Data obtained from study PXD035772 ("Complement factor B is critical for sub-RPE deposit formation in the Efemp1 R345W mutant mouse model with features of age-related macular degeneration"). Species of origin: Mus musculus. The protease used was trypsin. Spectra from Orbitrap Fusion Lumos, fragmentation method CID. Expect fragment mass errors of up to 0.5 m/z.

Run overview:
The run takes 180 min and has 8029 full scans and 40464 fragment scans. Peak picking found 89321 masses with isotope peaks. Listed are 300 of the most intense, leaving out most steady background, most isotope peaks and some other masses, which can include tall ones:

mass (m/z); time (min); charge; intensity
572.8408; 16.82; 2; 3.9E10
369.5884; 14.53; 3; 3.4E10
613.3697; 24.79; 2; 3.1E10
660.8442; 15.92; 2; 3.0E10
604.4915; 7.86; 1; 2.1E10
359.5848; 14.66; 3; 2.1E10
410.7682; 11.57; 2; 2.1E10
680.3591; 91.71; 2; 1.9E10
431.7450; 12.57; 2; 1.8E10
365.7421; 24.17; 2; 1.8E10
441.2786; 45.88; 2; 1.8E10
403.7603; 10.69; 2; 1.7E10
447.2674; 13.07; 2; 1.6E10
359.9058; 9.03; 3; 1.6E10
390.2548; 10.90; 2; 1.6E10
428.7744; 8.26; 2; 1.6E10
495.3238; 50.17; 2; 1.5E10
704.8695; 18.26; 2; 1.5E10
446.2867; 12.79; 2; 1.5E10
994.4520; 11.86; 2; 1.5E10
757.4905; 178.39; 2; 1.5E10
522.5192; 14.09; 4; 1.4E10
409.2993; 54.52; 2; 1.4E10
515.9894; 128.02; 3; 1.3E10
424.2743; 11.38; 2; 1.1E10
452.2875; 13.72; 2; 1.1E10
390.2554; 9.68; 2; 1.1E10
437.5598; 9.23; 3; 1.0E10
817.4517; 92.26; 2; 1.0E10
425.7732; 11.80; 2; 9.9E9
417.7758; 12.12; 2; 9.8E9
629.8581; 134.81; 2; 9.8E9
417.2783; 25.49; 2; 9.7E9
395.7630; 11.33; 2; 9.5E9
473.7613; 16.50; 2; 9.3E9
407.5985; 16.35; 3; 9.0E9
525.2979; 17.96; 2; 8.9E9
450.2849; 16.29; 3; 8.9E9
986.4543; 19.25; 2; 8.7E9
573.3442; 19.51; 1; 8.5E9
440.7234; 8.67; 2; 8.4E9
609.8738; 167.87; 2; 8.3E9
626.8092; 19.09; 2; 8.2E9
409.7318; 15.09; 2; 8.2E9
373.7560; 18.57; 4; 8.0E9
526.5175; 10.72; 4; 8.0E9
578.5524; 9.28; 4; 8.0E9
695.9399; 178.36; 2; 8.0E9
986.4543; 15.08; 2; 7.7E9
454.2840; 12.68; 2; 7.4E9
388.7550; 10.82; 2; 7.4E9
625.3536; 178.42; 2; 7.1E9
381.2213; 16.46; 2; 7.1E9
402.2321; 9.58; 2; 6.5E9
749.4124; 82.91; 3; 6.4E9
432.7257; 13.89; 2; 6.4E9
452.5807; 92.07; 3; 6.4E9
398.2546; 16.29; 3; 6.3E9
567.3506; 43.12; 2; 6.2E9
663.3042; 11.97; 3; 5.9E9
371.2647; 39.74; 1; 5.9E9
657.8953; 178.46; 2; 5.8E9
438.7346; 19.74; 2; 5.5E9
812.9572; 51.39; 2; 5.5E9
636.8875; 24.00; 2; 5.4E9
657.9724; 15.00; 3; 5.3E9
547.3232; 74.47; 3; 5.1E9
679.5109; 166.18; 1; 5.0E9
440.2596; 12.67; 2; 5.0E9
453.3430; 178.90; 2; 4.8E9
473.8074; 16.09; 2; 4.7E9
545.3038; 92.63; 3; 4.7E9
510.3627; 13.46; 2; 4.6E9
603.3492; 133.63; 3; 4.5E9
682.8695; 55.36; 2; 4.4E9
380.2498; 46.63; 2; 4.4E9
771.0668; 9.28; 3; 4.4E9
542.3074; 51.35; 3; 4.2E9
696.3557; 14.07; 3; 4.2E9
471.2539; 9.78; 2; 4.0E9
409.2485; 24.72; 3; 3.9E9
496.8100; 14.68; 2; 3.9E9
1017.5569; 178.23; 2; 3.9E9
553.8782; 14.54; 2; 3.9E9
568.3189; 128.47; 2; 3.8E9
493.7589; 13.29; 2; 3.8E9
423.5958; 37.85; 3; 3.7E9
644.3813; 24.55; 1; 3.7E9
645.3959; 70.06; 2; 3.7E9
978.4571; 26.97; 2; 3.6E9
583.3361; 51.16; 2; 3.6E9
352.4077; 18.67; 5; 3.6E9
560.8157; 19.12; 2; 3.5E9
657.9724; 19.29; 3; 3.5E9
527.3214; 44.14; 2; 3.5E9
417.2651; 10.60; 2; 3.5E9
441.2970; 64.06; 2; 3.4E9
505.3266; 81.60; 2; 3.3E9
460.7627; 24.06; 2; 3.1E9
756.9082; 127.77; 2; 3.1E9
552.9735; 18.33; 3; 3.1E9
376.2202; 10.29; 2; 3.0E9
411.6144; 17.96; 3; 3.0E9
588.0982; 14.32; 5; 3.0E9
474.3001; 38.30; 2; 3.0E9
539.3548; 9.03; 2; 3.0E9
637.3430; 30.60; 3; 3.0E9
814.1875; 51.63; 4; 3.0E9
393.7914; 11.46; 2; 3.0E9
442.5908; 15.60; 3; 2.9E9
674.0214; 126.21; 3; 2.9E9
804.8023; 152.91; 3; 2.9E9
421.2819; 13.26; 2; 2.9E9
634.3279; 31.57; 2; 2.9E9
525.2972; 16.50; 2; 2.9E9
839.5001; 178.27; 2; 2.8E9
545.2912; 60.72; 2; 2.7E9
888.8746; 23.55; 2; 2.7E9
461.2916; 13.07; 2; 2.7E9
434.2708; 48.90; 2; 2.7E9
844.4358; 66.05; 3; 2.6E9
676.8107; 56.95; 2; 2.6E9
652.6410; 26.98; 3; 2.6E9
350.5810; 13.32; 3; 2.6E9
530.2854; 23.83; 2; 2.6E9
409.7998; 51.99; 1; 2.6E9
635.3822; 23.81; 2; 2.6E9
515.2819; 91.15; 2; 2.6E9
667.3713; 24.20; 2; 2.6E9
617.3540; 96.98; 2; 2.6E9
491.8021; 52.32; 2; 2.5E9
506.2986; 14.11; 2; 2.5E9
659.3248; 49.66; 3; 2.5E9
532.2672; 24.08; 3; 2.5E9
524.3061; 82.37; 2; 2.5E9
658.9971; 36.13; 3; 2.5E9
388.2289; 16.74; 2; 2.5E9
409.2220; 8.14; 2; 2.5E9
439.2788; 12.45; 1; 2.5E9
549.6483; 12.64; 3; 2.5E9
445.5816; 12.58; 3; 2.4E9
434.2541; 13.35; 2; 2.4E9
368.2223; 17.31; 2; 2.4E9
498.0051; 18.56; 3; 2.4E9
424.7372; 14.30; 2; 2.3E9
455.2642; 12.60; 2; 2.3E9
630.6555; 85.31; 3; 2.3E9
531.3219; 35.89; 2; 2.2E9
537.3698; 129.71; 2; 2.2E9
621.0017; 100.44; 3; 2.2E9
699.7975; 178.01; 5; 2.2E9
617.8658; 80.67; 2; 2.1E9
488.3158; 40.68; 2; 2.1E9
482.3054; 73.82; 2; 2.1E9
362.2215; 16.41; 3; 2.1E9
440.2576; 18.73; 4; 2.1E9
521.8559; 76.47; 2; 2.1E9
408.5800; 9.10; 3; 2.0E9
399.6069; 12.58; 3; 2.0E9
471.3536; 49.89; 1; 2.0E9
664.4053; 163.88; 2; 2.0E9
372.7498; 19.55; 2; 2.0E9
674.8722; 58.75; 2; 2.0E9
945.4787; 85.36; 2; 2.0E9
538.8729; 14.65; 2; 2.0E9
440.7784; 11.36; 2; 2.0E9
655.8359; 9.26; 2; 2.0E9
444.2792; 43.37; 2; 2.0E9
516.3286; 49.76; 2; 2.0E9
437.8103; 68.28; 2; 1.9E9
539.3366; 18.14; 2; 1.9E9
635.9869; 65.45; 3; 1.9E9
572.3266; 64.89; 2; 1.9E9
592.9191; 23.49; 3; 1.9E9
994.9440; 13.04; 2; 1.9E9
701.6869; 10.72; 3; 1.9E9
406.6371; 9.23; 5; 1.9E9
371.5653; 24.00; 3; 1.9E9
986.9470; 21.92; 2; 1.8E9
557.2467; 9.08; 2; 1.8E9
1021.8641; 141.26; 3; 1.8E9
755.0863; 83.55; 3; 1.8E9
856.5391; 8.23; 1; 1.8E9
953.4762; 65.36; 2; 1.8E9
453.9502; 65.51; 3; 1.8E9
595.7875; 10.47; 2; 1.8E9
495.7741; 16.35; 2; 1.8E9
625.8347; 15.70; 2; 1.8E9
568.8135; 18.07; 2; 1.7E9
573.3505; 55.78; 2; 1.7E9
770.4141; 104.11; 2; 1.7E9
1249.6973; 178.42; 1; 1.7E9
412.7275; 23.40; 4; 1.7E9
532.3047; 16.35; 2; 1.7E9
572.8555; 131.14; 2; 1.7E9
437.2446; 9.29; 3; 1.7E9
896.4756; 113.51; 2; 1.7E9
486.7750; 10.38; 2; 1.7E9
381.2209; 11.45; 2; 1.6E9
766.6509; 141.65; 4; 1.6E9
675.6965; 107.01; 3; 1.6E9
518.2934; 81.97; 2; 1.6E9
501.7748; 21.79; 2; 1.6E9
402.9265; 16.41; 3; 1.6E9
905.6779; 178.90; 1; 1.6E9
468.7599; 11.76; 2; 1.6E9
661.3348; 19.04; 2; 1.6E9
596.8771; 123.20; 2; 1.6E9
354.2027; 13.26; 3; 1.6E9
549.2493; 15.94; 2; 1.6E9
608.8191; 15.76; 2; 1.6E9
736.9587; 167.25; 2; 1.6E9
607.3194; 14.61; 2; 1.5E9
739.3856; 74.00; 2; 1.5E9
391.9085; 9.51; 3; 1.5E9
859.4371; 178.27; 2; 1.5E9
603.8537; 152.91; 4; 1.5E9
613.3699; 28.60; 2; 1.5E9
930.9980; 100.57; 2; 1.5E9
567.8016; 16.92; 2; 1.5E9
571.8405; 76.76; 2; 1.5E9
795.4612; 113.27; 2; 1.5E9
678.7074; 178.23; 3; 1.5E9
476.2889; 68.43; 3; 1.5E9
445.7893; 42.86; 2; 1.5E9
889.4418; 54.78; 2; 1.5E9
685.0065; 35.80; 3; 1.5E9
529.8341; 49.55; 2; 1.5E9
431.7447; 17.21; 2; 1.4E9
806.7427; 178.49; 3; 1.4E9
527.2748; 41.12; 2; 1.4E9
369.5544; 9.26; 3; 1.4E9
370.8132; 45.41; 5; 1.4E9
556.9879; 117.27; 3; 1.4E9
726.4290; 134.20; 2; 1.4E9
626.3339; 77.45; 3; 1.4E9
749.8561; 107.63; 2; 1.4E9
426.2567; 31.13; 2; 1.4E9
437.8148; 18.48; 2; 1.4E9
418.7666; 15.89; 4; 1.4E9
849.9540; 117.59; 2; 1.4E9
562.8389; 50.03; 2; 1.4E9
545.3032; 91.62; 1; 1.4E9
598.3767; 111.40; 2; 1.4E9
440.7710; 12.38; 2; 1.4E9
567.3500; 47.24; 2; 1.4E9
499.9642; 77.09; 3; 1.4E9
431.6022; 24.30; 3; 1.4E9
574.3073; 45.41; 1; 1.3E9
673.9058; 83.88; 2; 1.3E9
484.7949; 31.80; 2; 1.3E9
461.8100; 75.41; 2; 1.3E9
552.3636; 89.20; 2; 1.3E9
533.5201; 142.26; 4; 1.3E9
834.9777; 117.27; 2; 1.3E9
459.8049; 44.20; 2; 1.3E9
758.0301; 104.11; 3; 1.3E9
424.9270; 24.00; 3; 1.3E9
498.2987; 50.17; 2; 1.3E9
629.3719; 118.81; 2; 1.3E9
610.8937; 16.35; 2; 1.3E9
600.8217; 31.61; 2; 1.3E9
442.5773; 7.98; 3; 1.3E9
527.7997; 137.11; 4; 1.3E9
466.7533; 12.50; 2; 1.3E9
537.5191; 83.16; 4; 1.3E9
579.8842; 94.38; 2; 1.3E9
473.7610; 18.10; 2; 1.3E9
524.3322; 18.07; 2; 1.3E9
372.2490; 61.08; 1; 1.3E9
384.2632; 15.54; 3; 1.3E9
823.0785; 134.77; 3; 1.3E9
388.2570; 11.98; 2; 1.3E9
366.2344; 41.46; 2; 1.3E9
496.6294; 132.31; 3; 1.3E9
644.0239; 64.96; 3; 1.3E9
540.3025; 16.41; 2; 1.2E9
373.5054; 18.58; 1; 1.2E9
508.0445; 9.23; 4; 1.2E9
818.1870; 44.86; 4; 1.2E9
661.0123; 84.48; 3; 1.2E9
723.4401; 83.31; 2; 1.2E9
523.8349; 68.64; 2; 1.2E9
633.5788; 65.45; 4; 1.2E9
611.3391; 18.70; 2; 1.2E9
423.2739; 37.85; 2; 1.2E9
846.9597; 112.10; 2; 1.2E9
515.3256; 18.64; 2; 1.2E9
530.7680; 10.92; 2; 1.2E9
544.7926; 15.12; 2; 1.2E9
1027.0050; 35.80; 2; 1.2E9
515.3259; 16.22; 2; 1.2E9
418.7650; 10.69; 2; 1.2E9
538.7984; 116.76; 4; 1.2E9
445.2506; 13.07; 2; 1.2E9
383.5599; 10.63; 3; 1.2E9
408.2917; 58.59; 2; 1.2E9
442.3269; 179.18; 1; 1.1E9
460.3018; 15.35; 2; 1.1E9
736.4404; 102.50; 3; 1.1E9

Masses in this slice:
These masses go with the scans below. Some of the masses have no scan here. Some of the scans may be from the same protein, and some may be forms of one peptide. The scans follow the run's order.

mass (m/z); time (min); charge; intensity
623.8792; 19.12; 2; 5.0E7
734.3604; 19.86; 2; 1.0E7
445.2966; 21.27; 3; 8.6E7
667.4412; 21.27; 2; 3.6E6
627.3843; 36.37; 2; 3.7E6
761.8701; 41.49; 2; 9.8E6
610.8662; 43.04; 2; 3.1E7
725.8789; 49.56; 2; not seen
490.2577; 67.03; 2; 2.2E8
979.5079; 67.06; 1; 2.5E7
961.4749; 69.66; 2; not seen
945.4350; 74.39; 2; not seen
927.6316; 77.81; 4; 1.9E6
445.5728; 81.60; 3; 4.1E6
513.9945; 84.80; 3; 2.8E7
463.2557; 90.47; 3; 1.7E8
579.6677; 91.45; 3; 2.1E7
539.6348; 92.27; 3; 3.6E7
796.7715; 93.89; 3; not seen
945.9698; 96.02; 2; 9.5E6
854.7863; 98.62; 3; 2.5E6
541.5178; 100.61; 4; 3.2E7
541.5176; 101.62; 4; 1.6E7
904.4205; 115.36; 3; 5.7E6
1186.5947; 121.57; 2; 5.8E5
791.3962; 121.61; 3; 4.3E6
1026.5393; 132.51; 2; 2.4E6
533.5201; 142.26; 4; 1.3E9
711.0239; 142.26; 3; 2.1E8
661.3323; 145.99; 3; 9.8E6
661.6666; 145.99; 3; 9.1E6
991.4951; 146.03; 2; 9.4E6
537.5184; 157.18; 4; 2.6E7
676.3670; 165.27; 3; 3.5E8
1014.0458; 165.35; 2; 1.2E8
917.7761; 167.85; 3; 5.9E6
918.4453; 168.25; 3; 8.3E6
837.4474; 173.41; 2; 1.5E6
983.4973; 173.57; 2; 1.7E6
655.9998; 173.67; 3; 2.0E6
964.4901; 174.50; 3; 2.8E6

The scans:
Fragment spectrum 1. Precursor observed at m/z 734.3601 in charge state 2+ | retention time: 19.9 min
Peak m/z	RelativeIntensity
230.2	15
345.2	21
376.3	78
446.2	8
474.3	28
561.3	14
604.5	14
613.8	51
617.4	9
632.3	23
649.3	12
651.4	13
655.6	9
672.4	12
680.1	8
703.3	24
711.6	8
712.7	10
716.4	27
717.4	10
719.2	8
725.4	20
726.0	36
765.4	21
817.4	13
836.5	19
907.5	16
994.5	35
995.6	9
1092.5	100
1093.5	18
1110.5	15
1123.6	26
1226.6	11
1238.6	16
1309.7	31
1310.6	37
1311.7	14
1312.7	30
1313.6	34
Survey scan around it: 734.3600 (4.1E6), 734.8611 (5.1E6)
Likeliest peptide: [TMT6plex]-DESAANC[Carbamidomethyl]DK[TMT6plex] (99%)
Assigned peaks:
345.2	b1
376.3	y1
446.2	a2
474.3	b2
561.3	b3
632.3	b4
651.4	y3
703.3	b5
725.4	p-H2O^2+
765.4	y4
817.4	b6
836.5	y5
907.5	y6
994.5	y7
995.6	y7 M+1
1092.5	b8
1093.5	b8 M+1
1123.6	y8

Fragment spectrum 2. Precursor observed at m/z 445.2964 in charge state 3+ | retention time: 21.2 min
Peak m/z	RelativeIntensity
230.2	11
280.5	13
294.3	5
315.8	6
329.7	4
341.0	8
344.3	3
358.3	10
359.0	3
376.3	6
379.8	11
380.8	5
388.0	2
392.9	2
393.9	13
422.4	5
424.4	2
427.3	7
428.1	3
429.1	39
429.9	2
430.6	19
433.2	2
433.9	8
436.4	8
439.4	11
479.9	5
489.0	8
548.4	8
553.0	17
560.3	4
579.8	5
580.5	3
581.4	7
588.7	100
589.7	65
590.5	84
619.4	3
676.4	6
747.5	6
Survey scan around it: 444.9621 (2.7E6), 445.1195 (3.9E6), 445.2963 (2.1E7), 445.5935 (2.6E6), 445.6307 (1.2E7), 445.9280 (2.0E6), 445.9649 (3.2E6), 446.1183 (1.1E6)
Likeliest peptide: [TMT6plex]-K[TMT6plex]AGATAK[TMT6plex] (90%)
Assigned peaks:
358.3	y1-H2O or b3^2+
376.3	y1
393.9	b4^2+
439.4	p-H2O^3+
479.9	b6^2+
548.4	y3
619.4	y4
676.4	y5
747.5	y6

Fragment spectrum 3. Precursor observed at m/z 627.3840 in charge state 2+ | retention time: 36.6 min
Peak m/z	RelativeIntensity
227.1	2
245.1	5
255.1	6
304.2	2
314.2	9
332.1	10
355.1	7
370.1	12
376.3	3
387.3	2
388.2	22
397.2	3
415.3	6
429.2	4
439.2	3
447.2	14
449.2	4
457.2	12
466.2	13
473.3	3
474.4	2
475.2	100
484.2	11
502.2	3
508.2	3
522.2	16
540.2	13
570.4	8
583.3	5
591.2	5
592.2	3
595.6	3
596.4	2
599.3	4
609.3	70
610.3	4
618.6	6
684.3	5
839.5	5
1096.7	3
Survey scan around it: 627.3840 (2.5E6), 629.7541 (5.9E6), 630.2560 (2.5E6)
Likeliest peptide: [TMT6plex]-GQPTAPPK[TMT6plex] (98%)
Assigned peaks:
376.3	y1
387.3	a2
397.2	b2-H2O
415.3	b2
473.3	y2
475.2	y7-H2O^2+
484.2	a3 or y7^2+
570.4	y3
618.6	p-H2O^2+
684.3	b5
839.5	y6

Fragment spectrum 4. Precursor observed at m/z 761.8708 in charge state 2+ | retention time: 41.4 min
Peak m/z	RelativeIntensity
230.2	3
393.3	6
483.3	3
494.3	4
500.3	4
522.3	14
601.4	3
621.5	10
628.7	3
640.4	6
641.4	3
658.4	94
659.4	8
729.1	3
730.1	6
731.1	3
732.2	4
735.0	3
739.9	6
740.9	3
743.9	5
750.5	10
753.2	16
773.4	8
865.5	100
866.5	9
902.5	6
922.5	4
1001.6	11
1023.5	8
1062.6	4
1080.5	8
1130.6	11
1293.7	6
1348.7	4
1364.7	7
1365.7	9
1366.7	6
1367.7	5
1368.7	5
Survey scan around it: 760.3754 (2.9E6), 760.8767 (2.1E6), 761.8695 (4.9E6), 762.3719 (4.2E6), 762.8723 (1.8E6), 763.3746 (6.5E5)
Likeliest peptide: [TMT6plex]-YEVEDGTGPNGR (99%)
Assigned peaks:
393.3	b1
483.3	y5-NH3
494.3	a2
500.3	y5
522.3	b2
601.4	y6
621.5	b3
640.4	y7-H2O
658.4	y7
659.4	y7 M+1
750.5	b4
753.2	p-H2O^2+
773.4	y8
865.5	b5
866.5	b5 M+1
902.5	y9
922.5	b6
1001.6	y10
1023.5	b7
1062.6	b8-H2O
1080.5	b8
1130.6	y11
1348.7	b11

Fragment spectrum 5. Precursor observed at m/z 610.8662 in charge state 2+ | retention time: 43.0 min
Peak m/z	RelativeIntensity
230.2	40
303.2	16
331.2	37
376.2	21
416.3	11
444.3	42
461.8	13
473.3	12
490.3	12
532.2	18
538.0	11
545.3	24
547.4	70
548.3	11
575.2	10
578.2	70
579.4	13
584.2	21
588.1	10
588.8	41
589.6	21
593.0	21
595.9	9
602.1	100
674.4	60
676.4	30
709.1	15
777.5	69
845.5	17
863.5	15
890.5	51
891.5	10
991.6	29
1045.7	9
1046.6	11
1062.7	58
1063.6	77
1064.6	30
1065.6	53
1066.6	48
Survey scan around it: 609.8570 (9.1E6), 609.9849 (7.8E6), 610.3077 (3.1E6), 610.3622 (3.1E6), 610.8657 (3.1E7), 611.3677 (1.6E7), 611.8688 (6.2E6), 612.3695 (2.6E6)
Likeliest peptide: [TMT6plex]-TLTEGNK[TMT6plex] (99%)
Assigned peaks:
303.2	a1
331.2	b1
376.2	y1
416.3	a2
444.3	b2
473.3	y2-NH3
490.3	y2
545.3	b3
547.4	y3
548.3	y3 M+1
602.1	p-H2O^2+
674.4	b4
676.4	y4
777.5	y5
845.5	b6
890.5	y6
891.5	y6 M+1

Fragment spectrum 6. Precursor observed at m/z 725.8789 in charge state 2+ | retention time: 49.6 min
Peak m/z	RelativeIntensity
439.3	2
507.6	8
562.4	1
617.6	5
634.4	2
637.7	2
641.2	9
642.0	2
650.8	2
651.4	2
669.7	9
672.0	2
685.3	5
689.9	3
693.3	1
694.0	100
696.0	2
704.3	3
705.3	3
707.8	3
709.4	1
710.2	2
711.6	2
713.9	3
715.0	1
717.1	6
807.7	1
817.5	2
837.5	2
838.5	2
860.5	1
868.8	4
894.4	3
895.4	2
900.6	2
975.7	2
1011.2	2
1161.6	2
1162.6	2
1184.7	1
Likeliest peptide: [TMT6plex]-QM[Oxidation]ELLNTNSR (90%)
Assigned peaks:
704.3	y6
717.1	p-H2O^2+

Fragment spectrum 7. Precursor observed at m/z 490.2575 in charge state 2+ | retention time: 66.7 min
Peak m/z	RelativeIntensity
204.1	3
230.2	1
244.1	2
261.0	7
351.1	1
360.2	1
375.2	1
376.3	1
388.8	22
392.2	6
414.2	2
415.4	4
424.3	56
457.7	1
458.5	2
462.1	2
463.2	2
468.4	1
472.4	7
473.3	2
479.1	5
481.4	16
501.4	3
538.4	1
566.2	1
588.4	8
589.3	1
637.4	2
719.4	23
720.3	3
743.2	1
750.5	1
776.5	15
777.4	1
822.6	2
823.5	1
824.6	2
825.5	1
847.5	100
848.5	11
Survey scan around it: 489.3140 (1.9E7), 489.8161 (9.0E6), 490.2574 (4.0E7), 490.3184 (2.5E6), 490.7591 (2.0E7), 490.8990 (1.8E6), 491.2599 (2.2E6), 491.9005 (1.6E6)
Likeliest peptide: [TMT6plex]-ALSSMGAN (99%)
Assigned peaks:
204.1	y2
244.1	y3-NH3
261.0	y3
392.2	y4
462.1	y5-NH3
479.1	y5
481.4	p-H2O^2+
501.4	b3
588.4	b4
589.3	b4 M+1
719.4	b5
720.3	b5 M+1
776.5	b6
777.4	b6 M+1
847.5	b7
848.5	b7 M+1

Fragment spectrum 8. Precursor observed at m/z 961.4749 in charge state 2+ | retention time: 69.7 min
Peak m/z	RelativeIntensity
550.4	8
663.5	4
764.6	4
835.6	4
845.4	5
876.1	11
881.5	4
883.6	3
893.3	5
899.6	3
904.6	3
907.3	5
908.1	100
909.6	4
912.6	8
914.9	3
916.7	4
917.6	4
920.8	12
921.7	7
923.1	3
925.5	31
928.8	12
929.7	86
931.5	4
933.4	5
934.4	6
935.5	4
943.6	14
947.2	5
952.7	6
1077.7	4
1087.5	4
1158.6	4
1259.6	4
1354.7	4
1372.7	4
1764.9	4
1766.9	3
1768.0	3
Likeliest peptide: [TMT6plex]-YM[Dioxidation]C[Carbamidomethyl]ENQATISSK[TMT6plex] (40%)
Assigned peaks:
550.4	y3
663.5	y4
764.6	y5
835.6	y6
845.4	b4
931.5	a5
952.7	p-H2O^2+
1077.7	y8
1087.5	b6
1158.6	b7
1259.6	b8
1354.7	b9-H2O
1372.7	b9

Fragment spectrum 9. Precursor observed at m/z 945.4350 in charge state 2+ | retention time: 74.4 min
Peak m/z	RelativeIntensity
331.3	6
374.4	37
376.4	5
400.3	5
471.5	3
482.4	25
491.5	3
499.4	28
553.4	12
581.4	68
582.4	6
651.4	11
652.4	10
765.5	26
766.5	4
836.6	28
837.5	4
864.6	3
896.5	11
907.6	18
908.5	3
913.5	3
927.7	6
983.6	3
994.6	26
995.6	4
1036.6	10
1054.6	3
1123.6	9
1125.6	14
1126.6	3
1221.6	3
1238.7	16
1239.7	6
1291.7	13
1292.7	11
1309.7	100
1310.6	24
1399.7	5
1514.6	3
Against scan 1, the neutral mass is about 422.15 Da heavier. Shared peaks include that scan's y1, y3, y4, y5, y6, y7 and y8. Shifted by that mass: scan 1's b2 to 896.5 (b6 here), b3 to 983.6 (b7 here), b4 to 1054.6 (b8 here), b5 to 1125.6 (b9 here), b6 to 1239.7 (b10 here).
Likeliest peptide: [TMT6plex]-TC[Trioxidation]VADESAANC[Carbamidomethyl]DK[TMT6plex] (90%)
Assigned peaks:
331.3	b1
376.4	y1
482.4	b2
491.5	y2
553.4	a3
581.4	b3
582.4	b3 M+1
651.4	y3
652.4	b4
765.5	y4
766.5	y4 M+1
836.6	y5
837.5	y5 M+1
896.5	b6
907.6	y6
908.5	y6 M+1
983.6	b7
994.6	y7
995.6	y7 M+1
1036.6	b8-H2O
1054.6	b8
1123.6	y8
1125.6	b9
1126.6	b9 M+1
1238.7	y9
1239.7	b10
1291.7	y10-H2O
1309.7	y10
1310.6	y10 M+1
1399.7	b11
1514.6	b12

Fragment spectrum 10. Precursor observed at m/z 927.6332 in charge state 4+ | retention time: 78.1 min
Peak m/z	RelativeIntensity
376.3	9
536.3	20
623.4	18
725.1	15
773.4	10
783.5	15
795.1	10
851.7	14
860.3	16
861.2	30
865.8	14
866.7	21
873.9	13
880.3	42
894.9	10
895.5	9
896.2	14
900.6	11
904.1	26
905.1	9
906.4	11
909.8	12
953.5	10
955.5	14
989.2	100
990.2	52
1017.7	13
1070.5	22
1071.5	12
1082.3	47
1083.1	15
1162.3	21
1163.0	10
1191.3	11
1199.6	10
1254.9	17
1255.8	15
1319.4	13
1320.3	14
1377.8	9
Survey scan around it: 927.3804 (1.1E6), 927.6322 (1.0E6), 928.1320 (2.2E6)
Likeliest peptide: [TMT6plex]-GC[Carbamidomethyl]SEC[Carbamidomethyl]QC[Carbamidomethyl]HEAGTLSGIGEC[Carbamidomethyl]GQEDGDC[Carbamidomethyl]SC[Carbamidomethyl]K[TMT6plex] isolated at M+1 (95%)
Assigned peaks:
376.3	y1
536.3	y2
623.4	y3
725.1	b10^2+
783.5	y4
860.3	b13^2+ or y22-H2O^3+
904.1	b14^2+
955.5	y6
989.2	b16^2+
1017.7	b17^2+
1070.5	y7
1071.5	y7 M+1
1082.3	b18^2+
1162.3	b19^2+
1199.6	y8
1254.9	b21^2+
1319.4	b22^2+

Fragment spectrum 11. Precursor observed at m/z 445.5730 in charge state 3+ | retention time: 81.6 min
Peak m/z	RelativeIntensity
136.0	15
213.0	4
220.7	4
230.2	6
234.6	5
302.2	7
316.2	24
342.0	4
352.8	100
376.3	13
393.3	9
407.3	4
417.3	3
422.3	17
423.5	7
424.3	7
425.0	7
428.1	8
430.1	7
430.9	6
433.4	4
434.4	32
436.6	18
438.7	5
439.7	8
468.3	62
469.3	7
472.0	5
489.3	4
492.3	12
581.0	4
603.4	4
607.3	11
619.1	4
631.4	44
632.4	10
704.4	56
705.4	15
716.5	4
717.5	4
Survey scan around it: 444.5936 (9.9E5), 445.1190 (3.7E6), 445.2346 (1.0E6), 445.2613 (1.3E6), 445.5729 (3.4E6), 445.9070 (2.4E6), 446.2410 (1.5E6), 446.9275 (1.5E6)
Likeliest peptide: [TMT6plex]-THYPDVFAR (98%)
Assigned peaks:
136.0	imm Y
316.2	b3^2+
352.8	y6^2+
376.3	y3-NH3
393.3	y3
422.3	b5^2+
434.4	y7^2+
468.3	b2
469.3	b2 M+1
472.0	b6^2+
492.3	y4
581.0	b8^2+
603.4	a3
607.3	y5
631.4	b3
632.4	b3 M+1
704.4	y6
705.4	y6 M+1

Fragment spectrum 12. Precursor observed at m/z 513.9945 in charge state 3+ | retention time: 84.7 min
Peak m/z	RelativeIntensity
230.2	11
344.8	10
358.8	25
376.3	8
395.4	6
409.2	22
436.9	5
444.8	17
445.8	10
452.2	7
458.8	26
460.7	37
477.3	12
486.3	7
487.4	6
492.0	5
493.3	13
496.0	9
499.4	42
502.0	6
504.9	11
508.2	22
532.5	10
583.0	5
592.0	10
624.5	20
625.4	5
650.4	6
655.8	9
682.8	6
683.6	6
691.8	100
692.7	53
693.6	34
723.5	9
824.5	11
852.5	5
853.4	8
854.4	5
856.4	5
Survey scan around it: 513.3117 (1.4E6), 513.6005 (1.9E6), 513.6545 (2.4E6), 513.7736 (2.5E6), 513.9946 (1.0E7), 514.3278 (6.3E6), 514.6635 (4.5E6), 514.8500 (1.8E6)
Likeliest peptide: [TMT6plex]-EK[TMT6plex]VTFTK[TMT6plex] (95%)
Assigned peaks:
358.8	b2^2+
376.3	y1
458.8	b4^2+
477.3	y2
508.2	p-H2O^3+
532.5	b5^2+
624.5	y3
625.4	y3 M+1
824.5	y5

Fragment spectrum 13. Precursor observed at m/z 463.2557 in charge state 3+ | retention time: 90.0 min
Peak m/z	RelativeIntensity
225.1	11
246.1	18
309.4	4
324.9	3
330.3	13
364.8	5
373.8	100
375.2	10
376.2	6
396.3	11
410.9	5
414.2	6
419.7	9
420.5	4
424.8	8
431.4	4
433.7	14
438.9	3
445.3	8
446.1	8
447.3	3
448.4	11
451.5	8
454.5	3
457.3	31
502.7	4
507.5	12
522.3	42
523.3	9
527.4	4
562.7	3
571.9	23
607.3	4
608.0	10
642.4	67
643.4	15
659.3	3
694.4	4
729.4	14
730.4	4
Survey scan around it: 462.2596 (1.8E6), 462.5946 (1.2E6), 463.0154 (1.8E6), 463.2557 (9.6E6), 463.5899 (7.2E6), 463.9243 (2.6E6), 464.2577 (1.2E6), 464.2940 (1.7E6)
Likeliest peptide: [TMT6plex]-ALIDSHFEAR (99%)
Assigned peaks:
246.1	y2
330.3	y5^2+
373.8	y6^2+
375.2	y3
396.3	b2-H2O
414.2	b2
424.8	b6-H2O^2+
431.4	y7^2+
433.7	b6^2+
457.3	p-H2O^3+
507.5	b7^2+
522.3	y4
523.3	y4 M+1
527.4	b3
571.9	b8^2+
607.3	b9^2+
642.4	b4
643.4	b4 M+1
659.3	y5
729.4	b5
730.4	b5 M+1

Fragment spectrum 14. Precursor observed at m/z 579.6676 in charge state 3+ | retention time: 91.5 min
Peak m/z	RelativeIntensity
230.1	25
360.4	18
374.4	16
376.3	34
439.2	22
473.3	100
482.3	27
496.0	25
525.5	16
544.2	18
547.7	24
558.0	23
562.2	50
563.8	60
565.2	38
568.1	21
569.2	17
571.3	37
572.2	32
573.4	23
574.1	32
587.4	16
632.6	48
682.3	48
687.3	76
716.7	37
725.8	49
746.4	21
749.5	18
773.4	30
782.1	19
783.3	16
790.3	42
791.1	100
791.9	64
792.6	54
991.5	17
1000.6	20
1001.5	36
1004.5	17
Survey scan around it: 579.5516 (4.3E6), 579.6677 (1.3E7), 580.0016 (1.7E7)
Likeliest peptide: [TMT6plex]-K[TMT6plex]C[Carbamidomethyl]PFTGNVSIR (45%)
Assigned peaks:
496.0	y9^2+
574.1	p-H2O^3+
587.4	b1
632.6	b7^2+
682.3	b8^2+
725.8	b9^2+
746.4	y7
782.1	b10^2+
991.5	b4

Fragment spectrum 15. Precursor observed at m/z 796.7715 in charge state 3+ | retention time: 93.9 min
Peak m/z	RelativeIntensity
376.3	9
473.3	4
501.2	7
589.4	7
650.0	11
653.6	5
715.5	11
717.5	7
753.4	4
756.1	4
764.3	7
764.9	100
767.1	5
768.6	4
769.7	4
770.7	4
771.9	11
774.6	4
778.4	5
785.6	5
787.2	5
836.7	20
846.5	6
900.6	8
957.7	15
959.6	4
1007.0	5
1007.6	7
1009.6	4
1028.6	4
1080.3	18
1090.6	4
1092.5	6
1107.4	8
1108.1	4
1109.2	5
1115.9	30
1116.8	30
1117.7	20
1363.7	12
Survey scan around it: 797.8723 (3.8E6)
Likeliest peptide: [TMT6plex]-PVTSRPQSSEMLEQNVK[TMT6plex] (99%)
Assigned peaks:
376.3	y1
589.4	y3
650.0	b10^2+
715.5	b11^2+
717.5	y4
771.9	b12^2+
836.7	b13^2+
846.5	y5
900.6	b14^2+
957.7	b15^2+
959.6	y6
1007.0	b16^2+
1090.6	y7

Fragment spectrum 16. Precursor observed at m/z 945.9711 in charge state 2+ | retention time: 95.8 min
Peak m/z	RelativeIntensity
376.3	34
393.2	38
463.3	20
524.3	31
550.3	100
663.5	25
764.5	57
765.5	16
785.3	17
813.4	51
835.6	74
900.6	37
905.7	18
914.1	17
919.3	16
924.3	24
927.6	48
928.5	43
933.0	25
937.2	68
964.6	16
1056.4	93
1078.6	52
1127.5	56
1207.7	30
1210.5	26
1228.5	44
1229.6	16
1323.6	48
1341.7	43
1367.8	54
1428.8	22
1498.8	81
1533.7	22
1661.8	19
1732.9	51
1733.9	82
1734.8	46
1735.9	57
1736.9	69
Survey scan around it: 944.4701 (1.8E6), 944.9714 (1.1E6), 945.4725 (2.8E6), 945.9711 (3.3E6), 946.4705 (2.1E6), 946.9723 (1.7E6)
Likeliest peptide: [TMT6plex]-YMC[Carbamidomethyl]ENQ[Deamidated]ATISSK[TMT6plex] (85%); alternatively [TMT6plex]-YMC[Carbamidomethyl]EN[Deamidated]QATISSK[TMT6plex] (15%)
Localization is not certain.
Assigned peaks, assuming the first:
376.3	y1
393.2	b1
463.3	y2
524.3	b2
550.3	y3
663.5	y4
764.5	y5
765.5	y5 M+1
785.3	a4
813.4	b4
835.6	y6
927.6	b5
937.2	p-H2O^2+
964.6	y7
1056.4	b6
1078.6	y8
1127.5	b7
1207.7	y9
1210.5	b8-H2O
1228.5	b8
1229.6	b8 M+1
1323.6	b9-H2O
1341.7	b9
1367.8	y10
1428.8	b10
1498.8	y11

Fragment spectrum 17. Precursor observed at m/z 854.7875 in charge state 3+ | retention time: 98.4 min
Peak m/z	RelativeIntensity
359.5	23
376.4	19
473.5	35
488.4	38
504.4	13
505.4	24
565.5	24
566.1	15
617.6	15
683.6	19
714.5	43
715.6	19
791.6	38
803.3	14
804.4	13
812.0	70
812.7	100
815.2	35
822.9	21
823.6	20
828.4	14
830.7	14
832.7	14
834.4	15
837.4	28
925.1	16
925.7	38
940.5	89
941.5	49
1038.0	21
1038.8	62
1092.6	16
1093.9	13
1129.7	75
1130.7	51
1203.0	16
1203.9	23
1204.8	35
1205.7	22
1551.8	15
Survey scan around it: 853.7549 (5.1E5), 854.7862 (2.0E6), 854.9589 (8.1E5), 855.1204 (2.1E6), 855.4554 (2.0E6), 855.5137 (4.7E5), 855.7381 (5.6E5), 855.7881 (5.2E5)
Likeliest peptide: [TMT6plex]-EEPEPEPPTVVPQADEGRK[TMT6plex] (90%)
Assigned peaks:
376.4	y1
488.4	b2
565.5	y8^2+
714.5	b4
715.6	b4 M+1
803.3	y13-H2O^2+
812.0	y13^2+
925.1	y15^2+
940.5	b6
941.5	b6 M+1
1038.0	y17^2+
1093.9	y18-H2O^2+ or b18^2+
1129.7	y8
1130.7	y8 M+1

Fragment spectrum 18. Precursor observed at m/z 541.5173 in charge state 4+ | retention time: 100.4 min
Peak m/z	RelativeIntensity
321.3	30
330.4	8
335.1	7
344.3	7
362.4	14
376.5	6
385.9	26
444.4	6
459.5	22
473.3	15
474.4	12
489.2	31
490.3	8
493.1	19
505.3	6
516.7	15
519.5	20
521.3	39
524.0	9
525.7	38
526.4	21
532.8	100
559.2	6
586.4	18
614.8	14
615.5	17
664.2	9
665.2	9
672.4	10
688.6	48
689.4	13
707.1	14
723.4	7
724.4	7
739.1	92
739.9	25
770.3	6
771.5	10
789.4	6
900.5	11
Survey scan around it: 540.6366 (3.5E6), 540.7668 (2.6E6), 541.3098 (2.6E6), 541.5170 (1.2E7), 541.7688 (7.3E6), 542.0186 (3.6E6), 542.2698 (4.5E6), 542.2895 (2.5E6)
Likeliest peptide: [TMT6plex]-ENP[Oxidation]TTFM[Oxidation]GHYLHEVAR (55%)
Assigned peaks:
344.3	b4^2+
444.4	y7^2+
473.3	b2
493.1	y12^3+
586.4	b3
614.8	y10^2+
688.6	y11^2+
724.4	y6
739.1	y12^2+
770.3	b5-H2O
771.5	b5-NH3
789.4	y13^2+

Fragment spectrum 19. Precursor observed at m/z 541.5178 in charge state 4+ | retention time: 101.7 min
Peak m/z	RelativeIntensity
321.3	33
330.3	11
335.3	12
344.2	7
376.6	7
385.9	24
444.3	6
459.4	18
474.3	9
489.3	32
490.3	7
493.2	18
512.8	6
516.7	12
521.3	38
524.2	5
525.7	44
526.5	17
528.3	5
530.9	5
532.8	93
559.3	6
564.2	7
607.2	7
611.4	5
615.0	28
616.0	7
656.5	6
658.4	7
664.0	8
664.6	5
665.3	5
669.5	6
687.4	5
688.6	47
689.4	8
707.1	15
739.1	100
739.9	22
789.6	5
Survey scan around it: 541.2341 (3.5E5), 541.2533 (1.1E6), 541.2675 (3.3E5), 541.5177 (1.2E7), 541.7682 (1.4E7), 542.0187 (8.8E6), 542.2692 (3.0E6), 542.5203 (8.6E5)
Likeliest peptide: none found

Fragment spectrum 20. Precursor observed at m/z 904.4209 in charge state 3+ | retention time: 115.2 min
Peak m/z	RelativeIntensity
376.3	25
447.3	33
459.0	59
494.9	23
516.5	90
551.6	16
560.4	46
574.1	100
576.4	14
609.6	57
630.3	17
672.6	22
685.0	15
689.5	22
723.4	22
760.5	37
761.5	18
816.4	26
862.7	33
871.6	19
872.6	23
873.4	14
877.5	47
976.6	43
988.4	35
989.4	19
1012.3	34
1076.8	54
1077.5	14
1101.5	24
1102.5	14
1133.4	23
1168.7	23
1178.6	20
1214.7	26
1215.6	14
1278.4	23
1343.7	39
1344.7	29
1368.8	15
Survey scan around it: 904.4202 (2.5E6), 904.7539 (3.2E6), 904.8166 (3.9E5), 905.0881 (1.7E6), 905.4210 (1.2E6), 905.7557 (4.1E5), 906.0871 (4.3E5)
Likeliest peptide: [TMT6plex]-EC[Carbamidomethyl]C[Carbamidomethyl]HGDLLEC[Trioxidation]ADDRAELAK[TMT6plex] (85%)
Assigned peaks:
376.3	y1
447.3	y2
459.0	y6^2+
494.9	b6^2+
516.5	y7^2+
560.4	y3
574.1	y8^2+
609.6	y9^2+
685.0	y10^2+
689.5	y4
760.5	y5
761.5	y5 M+1
816.4	b4
862.7	y13^2+
873.4	b5
976.6	b14^2+
988.4	b6
989.4	b6 M+1
1012.3	b15^2+
1076.8	b16^2+
1101.5	b7
1102.5	b7 M+1
1133.4	b17^2+
1168.7	b18^2+
1214.7	b8
1215.6	b8 M+1
1343.7	b9
1344.7	b9 M+1
1368.8	y10

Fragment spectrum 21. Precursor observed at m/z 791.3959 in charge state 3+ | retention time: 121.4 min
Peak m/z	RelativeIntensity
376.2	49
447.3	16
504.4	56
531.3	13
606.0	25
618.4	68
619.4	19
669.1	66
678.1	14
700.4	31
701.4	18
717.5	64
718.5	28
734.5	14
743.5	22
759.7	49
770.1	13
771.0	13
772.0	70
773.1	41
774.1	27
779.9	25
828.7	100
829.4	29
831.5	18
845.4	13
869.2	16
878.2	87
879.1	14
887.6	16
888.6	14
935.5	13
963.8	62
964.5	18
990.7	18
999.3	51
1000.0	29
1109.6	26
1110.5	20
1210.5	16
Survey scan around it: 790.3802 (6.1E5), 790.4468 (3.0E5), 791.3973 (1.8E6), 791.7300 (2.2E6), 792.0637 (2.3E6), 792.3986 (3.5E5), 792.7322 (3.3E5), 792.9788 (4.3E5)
Likeliest peptide: [TMT6plex]-GGC[Carbamidomethyl]QAQDYTSGMGIVNGAK[TMT6plex] (99%)
Assigned peaks:
376.2	y1
447.3	y2
504.4	y3
606.0	b9^2+
618.4	y4
619.4	y4 M+1
669.1	b11-H2O^2+
678.1	b11^2+
700.4	y5-NH3
701.4	y5-NH3 M+1
717.5	y5
718.5	y5 M+1
734.5	b12-H2O^2+
743.5	b12^2+
828.7	b14^2+
831.5	b6
869.2	b15-H2O^2+
878.2	b15^2+
887.6	y7
963.8	b17^2+
999.3	b18^2+
1109.6	b8
1110.5	b8 M+1
1210.5	b9

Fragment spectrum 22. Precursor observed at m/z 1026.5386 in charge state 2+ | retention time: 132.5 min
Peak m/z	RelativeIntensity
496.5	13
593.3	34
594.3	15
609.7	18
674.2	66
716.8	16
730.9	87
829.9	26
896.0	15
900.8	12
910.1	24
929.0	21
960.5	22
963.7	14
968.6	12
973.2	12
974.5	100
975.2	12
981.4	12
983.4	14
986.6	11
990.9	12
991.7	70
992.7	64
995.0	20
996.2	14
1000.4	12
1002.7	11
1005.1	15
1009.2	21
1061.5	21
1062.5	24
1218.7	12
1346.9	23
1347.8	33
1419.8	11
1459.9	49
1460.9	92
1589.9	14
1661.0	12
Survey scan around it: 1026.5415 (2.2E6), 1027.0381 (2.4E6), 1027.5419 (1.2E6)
Likeliest peptide: [TMT6plex]-YAGLK[TMT6plex]PEELPTC[Carbamidomethyl]ES (99%)
Assigned peaks:
593.3	y5
594.3	y5 M+1
609.7	b7^2+
674.2	b8^2+
730.9	b9^2+
963.7	a5
991.7	b5
1061.5	y9
1346.9	b8
1459.9	b9

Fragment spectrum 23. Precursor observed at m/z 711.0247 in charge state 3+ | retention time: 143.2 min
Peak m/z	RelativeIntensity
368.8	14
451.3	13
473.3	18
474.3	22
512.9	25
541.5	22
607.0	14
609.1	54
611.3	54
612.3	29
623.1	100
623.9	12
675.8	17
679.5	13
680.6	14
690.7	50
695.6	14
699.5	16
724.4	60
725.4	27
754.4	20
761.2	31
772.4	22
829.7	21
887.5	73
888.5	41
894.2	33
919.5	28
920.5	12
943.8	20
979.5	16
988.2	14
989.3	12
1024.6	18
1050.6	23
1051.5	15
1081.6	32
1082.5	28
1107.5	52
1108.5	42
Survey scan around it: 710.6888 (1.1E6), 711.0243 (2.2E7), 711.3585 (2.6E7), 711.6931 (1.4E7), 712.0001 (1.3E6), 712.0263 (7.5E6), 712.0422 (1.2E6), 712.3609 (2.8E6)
Likeliest peptide: [TMT6plex]-ENPTTFMGHYLHEVAR (99%)
Assigned peaks:
473.3	b2
474.3	y4
512.9	y8^2+
541.5	y9^2+
607.0	y10^2+
611.3	y5
623.1	b9^2+
680.6	y11^2+
695.6	b10-H2O^2+
724.4	y6
725.4	y6 M+1
754.4	b5-H2O
761.2	b11^2+
772.4	b5
829.7	b12^2+ or y14^2+
887.5	y7
888.5	y7 M+1
894.2	b13^2+
919.5	b6
920.5	b6 M+1
943.8	b14^2+
1024.6	y8
1050.6	b7
1051.5	b7 M+1
1081.6	y9
1107.5	b8
1108.5	b8 M+1

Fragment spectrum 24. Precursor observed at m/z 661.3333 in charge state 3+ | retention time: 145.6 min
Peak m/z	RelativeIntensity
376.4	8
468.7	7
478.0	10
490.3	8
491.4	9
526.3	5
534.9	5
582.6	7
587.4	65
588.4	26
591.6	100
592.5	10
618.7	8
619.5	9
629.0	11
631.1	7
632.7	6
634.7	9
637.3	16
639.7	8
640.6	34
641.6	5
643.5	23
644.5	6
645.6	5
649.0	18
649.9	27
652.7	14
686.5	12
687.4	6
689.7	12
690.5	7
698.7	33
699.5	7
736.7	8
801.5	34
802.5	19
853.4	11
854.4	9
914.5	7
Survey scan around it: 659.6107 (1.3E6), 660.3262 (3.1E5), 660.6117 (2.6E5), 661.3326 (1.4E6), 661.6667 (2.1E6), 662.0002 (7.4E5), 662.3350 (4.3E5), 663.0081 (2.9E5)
Likeliest peptide: [TMT6plex]-GGQM[Oxidation]SFTNLDVPSLDR (90%)
Assigned peaks:
478.0	b7^2+
490.3	y4
534.9	b8^2+
587.4	y5
588.4	y5 M+1
591.6	b9^2+
619.5	b4
649.0	b10^2+
686.5	y6
687.4	y6 M+1
698.7	b11^2+
801.5	y7
802.5	y7 M+1
853.4	b6
914.5	y8

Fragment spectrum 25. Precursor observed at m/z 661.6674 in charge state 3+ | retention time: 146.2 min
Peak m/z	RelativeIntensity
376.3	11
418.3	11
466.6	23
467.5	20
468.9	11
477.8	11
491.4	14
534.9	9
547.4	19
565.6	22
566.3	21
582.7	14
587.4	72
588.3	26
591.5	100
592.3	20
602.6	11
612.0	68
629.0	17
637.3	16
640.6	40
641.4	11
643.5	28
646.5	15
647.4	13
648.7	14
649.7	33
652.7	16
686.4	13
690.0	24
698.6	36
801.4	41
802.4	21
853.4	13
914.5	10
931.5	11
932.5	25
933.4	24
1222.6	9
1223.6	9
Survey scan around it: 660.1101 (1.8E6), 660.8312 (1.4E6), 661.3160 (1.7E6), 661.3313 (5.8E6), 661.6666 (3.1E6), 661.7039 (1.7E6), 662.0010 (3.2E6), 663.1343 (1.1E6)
Likeliest peptide: [TMT6plex]-GGQM[Oxidation]SFTNLDVPSLDR isolated at M+1 (90%)
Assigned peaks:
534.9	b8^2+
565.6	y10^2+
587.4	y5
588.3	y5 M+1
591.5	b9^2+
648.7	b10^2+
686.4	y6
698.6	b11^2+
801.4	y7
802.4	y7 M+1
853.4	b6
914.5	y8

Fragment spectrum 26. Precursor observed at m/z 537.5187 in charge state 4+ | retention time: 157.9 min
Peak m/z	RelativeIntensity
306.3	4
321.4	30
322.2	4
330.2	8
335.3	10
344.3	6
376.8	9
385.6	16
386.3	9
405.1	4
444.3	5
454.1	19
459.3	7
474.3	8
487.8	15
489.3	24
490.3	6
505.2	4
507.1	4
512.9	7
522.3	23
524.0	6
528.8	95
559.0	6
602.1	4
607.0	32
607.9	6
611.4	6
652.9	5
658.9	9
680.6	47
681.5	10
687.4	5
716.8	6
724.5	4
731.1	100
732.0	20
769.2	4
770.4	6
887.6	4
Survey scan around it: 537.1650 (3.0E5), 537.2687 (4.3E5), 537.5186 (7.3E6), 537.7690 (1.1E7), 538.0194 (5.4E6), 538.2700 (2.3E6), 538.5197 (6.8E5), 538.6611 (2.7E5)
Likeliest peptide: [TMT6plex]-ENP[Oxidation]TTFMGHYLHEVAR (45%)
Assigned peaks:
306.3	y5^2+
444.3	y7^2+
454.1	y11^3+
474.3	y4
487.8	y12^3+
512.9	y8^2+
607.0	y10^2+
611.4	y5
680.6	y11^2+
687.4	b4
724.5	y6
731.1	y12^2+
769.2	b11^2+
770.4	b5-H2O
887.6	y7

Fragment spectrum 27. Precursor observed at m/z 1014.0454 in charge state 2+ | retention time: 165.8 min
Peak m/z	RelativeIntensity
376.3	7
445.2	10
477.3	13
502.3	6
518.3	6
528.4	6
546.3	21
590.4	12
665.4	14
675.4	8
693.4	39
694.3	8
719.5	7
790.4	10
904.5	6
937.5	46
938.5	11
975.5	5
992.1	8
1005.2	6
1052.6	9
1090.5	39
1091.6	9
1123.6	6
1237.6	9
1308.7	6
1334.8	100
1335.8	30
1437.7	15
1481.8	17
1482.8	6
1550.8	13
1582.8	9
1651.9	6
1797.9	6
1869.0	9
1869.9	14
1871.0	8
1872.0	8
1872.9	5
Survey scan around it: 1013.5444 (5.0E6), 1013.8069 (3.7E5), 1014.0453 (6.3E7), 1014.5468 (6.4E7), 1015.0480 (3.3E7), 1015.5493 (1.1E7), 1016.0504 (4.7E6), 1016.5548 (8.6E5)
Likeliest peptide: [TMT6plex]-SQTFPNADFAEITK[TMT6plex] (99%)
Assigned peaks:
376.3	y1
445.2	b2
477.3	y2
518.3	a3
528.4	b3-H2O
546.3	b3
590.4	y3
665.4	a4
675.4	b4-H2O
693.4	b4
694.3	b4 M+1
719.5	y4
790.4	b5 or y5
904.5	b6
937.5	y6
938.5	y6 M+1
975.5	b7
1005.2	p-H2O^2+
1052.6	y7
1090.5	b8
1091.6	b8 M+1
1123.6	y8
1237.6	y9 or b9
1308.7	b10
1334.8	y10
1335.8	y10 M+1
1437.7	b11
1481.8	y11
1482.8	y11 M+1
1550.8	b12
1582.8	y12
1651.9	b13

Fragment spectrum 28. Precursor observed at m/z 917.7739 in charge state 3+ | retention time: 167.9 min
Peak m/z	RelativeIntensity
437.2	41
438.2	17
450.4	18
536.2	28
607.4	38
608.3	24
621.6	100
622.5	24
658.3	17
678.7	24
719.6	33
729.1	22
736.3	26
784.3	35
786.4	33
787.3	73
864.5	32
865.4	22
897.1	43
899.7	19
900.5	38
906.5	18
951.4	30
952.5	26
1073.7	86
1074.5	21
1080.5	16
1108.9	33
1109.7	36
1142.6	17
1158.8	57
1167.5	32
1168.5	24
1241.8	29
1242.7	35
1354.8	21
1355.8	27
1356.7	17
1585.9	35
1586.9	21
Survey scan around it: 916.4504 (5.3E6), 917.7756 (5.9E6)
Likeliest peptide: [TMT6plex]-EAEVQIDQVLTESESQEAVM[Oxidation]DR (99%)
Assigned peaks:
437.2	y3
450.4	b6^2+
536.2	y4
607.4	y5
621.6	b9^2+
658.3	b4
719.6	b11-H2O^2+
736.3	y6
786.4	b5
864.5	y7
865.4	y7 M+1
899.7	b6
951.4	y8
1080.5	y9
1108.9	b18^2+
1142.6	b8
1167.5	y10
1168.5	y10 M+1
1241.8	b9
1354.8	b10

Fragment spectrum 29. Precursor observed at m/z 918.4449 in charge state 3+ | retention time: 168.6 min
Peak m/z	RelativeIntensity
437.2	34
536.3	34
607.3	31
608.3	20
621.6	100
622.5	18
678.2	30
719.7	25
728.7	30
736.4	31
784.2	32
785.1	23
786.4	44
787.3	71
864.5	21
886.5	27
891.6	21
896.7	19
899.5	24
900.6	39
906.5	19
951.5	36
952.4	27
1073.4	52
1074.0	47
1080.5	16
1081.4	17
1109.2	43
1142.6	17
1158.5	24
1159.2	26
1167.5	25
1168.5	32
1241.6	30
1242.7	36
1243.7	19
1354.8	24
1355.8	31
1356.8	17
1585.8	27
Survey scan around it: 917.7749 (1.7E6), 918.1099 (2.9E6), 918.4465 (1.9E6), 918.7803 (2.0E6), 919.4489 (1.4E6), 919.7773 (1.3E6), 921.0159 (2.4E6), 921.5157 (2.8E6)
Likeliest peptide: [TMT6plex]-EAEVQIDQVLTESESQEAVM[Oxidation]DR isolated at M+2 (95%)
Assigned peaks:
437.2	y3
536.3	y4
607.3	y5
719.7	b11-H2O^2+
728.7	b11^2+
736.4	y6
786.4	b5
864.5	y7
899.5	b6
951.5	y8
952.4	y8 M+1
1073.4	b17^2+
1080.5	y9
1142.6	b8
1158.5	b19^2+
1167.5	y10
1241.6	b9
1354.8	b10

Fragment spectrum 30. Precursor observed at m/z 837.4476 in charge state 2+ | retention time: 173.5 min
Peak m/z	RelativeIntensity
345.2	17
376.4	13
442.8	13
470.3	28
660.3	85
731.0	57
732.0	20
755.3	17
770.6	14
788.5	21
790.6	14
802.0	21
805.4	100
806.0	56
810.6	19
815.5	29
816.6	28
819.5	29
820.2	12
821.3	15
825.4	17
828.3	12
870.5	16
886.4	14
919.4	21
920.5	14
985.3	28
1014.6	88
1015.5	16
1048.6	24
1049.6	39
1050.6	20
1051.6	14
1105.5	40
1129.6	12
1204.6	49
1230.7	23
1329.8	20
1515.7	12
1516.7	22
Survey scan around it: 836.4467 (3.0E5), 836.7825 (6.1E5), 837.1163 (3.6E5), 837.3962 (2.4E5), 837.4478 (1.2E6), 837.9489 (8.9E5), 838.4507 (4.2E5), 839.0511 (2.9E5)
Likeliest peptide: [TMT6plex]-DVTDQMWVPVVR (99%)
Assigned peaks:
345.2	b1
470.3	y4
660.3	b4
788.5	b5
828.3	p-H2O^2+
886.4	y7
919.4	b6
920.5	b6 M+1
1014.6	y8
1015.5	y8 M+1
1105.5	b7
1129.6	y9
1204.6	b8
1230.7	y10
1329.8	y11

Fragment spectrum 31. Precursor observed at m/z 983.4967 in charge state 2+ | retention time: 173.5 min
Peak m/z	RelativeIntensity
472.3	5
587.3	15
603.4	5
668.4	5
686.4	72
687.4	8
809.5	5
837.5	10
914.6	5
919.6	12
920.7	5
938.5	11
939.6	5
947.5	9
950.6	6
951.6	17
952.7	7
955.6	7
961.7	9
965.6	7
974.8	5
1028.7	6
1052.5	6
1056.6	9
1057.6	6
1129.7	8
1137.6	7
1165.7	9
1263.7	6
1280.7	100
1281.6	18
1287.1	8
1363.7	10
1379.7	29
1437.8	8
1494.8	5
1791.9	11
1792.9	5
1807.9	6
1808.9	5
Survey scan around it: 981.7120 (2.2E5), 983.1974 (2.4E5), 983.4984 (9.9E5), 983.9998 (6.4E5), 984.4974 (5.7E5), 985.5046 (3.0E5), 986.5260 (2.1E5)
Compared with scan 24, this peptide measures about 16.00 Da lighter. The peaks in common include that scan's y5, y6 and y8. Shifted by that mass: that scan's b4 to 603.4, b6 to 837.5.
Likeliest peptide: [TMT6plex]-GGQMSFTNLDVPSLDR (99%)
Assigned peaks:
587.3	y5
603.4	b4
668.4	y6-H2O
686.4	y6
687.4	y6 M+1
809.5	a6
837.5	b6
914.6	y8
938.5	b7
939.6	b7 M+1
1028.7	y9
1052.5	b8
1129.7	y10
1137.6	a9
1165.7	b9
1263.7	b10-NH3
1280.7	b10
1281.6	b10 M+1
1363.7	y12
1379.7	b11
1494.8	y13
1791.9	b15
1792.9	b15 M+1

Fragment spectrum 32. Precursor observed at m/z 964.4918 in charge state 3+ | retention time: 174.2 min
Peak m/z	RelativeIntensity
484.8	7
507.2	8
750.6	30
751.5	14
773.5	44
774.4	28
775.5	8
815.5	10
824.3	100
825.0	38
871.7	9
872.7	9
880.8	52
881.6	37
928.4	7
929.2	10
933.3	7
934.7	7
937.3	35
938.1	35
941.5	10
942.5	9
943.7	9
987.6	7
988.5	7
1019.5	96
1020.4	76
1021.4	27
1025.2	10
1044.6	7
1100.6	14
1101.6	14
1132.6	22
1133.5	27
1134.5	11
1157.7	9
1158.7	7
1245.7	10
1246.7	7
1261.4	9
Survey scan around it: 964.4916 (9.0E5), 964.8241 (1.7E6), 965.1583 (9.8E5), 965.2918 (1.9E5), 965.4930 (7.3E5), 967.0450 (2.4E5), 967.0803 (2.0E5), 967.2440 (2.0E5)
Likeliest peptide: [TMT6plex]-TLESLPATNSQQFILGPDQDSTGSR (90%)
Assigned peaks:
507.2	y5
750.6	b12^2+
773.5	b5
774.4	b5 M+1
824.3	b13^2+
825.0	y15^2+
871.7	b14-H2O^2+
880.8	b14^2+
937.3	b15^2+
941.5	b7
1019.5	y10
1020.4	y10 M+1
1132.6	y11
1245.7	y12
1246.7	y12 M+1

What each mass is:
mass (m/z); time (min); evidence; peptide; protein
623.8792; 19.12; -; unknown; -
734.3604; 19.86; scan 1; [TMT6plex]-DESAANC[Carbamidomethyl]DK[TMT6plex]; Alb
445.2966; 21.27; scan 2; [TMT6plex]-K[TMT6plex]AGATAK[TMT6plex]; Tnnt3
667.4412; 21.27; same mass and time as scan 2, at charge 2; [TMT6plex]-K[TMT6plex]AGATAK[TMT6plex]; Tnnt3
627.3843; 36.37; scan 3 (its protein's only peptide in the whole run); [TMT6plex]-GQPTAPPK[TMT6plex]; Grk6 (rests on one peptide)
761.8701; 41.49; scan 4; [TMT6plex]-YEVEDGTGPNGR; Lama3
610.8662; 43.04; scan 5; [TMT6plex]-TLTEGNK[TMT6plex]; Echs1
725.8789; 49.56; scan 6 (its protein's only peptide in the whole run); [TMT6plex]-QM[Oxidation]ELLNTNSR; Etnppl (rests on one peptide)
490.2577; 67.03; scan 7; [TMT6plex]-ALSSMGAN; Tnnt3
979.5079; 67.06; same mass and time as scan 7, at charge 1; [TMT6plex]-ALSSMGAN; Tnnt3
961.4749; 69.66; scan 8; [TMT6plex]-YM[Dioxidation]C[Carbamidomethyl]ENQATISSK[TMT6plex] (only a guess); Alb, if the peptide is right
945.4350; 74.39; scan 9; [TMT6plex]-TC[Trioxidation]VADESAANC[Carbamidomethyl]DK[TMT6plex]; Alb
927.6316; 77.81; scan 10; [TMT6plex]-GC[Carbamidomethyl]SEC[Carbamidomethyl]QC[Carbamidomethyl]HEAGTLSGIGEC[Carbamidomethyl]GQEDGDC[Carbamidomethyl]SC[Carbamidomethyl]K[TMT6plex] isolated at M+1; Lama3
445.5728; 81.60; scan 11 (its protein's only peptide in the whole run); [TMT6plex]-THYPDVFAR; Pax6 (rests on one peptide)
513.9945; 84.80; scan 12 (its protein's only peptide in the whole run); [TMT6plex]-EK[TMT6plex]VTFTK[TMT6plex]; Syt16 (rests on one peptide)
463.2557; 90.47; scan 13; [TMT6plex]-ALIDSHFEAR; Tnnt3
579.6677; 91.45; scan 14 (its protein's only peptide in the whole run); [TMT6plex]-K[TMT6plex]C[Carbamidomethyl]PFTGNVSIR (only a guess); Rps11, if the peptide is right (rests on one peptide)
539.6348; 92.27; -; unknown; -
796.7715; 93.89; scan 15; [TMT6plex]-PVTSRPQSSEMLEQNVK[TMT6plex]; Ndufv3
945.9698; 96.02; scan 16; [TMT6plex]-YMC[Carbamidomethyl]ENQ[Deamidated]ATISSK[TMT6plex] (site uncertain); Alb
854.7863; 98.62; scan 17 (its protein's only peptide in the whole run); [TMT6plex]-EEPEPEPPTVVPQADEGRK[TMT6plex]; Smg5 (rests on one peptide)
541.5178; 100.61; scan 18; [TMT6plex]-ENP[Oxidation]TTFM[Oxidation]GHYLHEVAR (uncertain); Alb, if the peptide is right
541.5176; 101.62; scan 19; unknown; -
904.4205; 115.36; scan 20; [TMT6plex]-EC[Carbamidomethyl]C[Carbamidomethyl]HGDLLEC[Trioxidation]ADDRAELAK[TMT6plex]; Alb
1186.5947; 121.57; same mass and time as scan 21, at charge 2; [TMT6plex]-GGC[Carbamidomethyl]QAQDYTSGMGIVNGAK[TMT6plex]; Aebp1
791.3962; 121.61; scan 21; [TMT6plex]-GGC[Carbamidomethyl]QAQDYTSGMGIVNGAK[TMT6plex]; Aebp1
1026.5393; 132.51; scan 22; [TMT6plex]-YAGLK[TMT6plex]PEELPTC[Carbamidomethyl]ES; Pgam2
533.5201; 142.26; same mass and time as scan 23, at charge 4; [TMT6plex]-ENPTTFMGHYLHEVAR; Alb
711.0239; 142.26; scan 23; [TMT6plex]-ENPTTFMGHYLHEVAR; Alb
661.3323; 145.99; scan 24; [TMT6plex]-GGQM[Oxidation]SFTNLDVPSLDR; Lama3
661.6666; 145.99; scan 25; [TMT6plex]-GGQM[Oxidation]SFTNLDVPSLDR isolated at M+1; Lama3
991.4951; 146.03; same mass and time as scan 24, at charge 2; [TMT6plex]-GGQM[Oxidation]SFTNLDVPSLDR; Lama3
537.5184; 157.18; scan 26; [TMT6plex]-ENP[Oxidation]TTFMGHYLHEVAR (only a guess); Alb, if the peptide is right
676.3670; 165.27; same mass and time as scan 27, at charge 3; [TMT6plex]-SQTFPNADFAEITK[TMT6plex]; Alb
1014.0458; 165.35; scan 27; [TMT6plex]-SQTFPNADFAEITK[TMT6plex]; Alb
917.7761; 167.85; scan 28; [TMT6plex]-EAEVQIDQVLTESESQEAVM[Oxidation]DR; Lama3
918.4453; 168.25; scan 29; [TMT6plex]-EAEVQIDQVLTESESQEAVM[Oxidation]DR isolated at M+2; Lama3
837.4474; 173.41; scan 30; [TMT6plex]-DVTDQMWVPVVR; Pgam2
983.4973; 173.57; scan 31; [TMT6plex]-GGQMSFTNLDVPSLDR; Lama3
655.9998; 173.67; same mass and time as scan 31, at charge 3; [TMT6plex]-GGQMSFTNLDVPSLDR; Lama3
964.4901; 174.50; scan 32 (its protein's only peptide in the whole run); [TMT6plex]-TLESLPATNSQQFILGPDQDSTGSR; Slc31a2 (rests on one peptide)

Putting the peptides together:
- Scans 1, 9, 16, 20, 23 and 27: 6 peptides of Albumin (Alb, P07724). These scans cover residues 76-88, 153-168, 244-257 and 268-298 of its 608 residues. Scans 8, 18 and 26 may belong here too.
- Scans 2, 7 and 13: 3 peptides of Troponin T, fast skeletal muscle (Tnnt3, Q9QZ47). These scans cover residues 87-96, 160-167 and 258-264 of its 272 residues.
- Scans 4, 10, 24, 25, 28, 29 and 31: 4 peptides of Laminin subunit alpha-3 (Lama3, Q61789). These scans cover residues 624-652, 728-739, 2464-2485 and 2771-2786 of its 3330 residues.
- Scans 22 and 30: 2 peptides of Phosphoglycerate mutase 2 (Pgam2, O70250). These scans cover residues 72-83 and 142-155 of its 253 residues.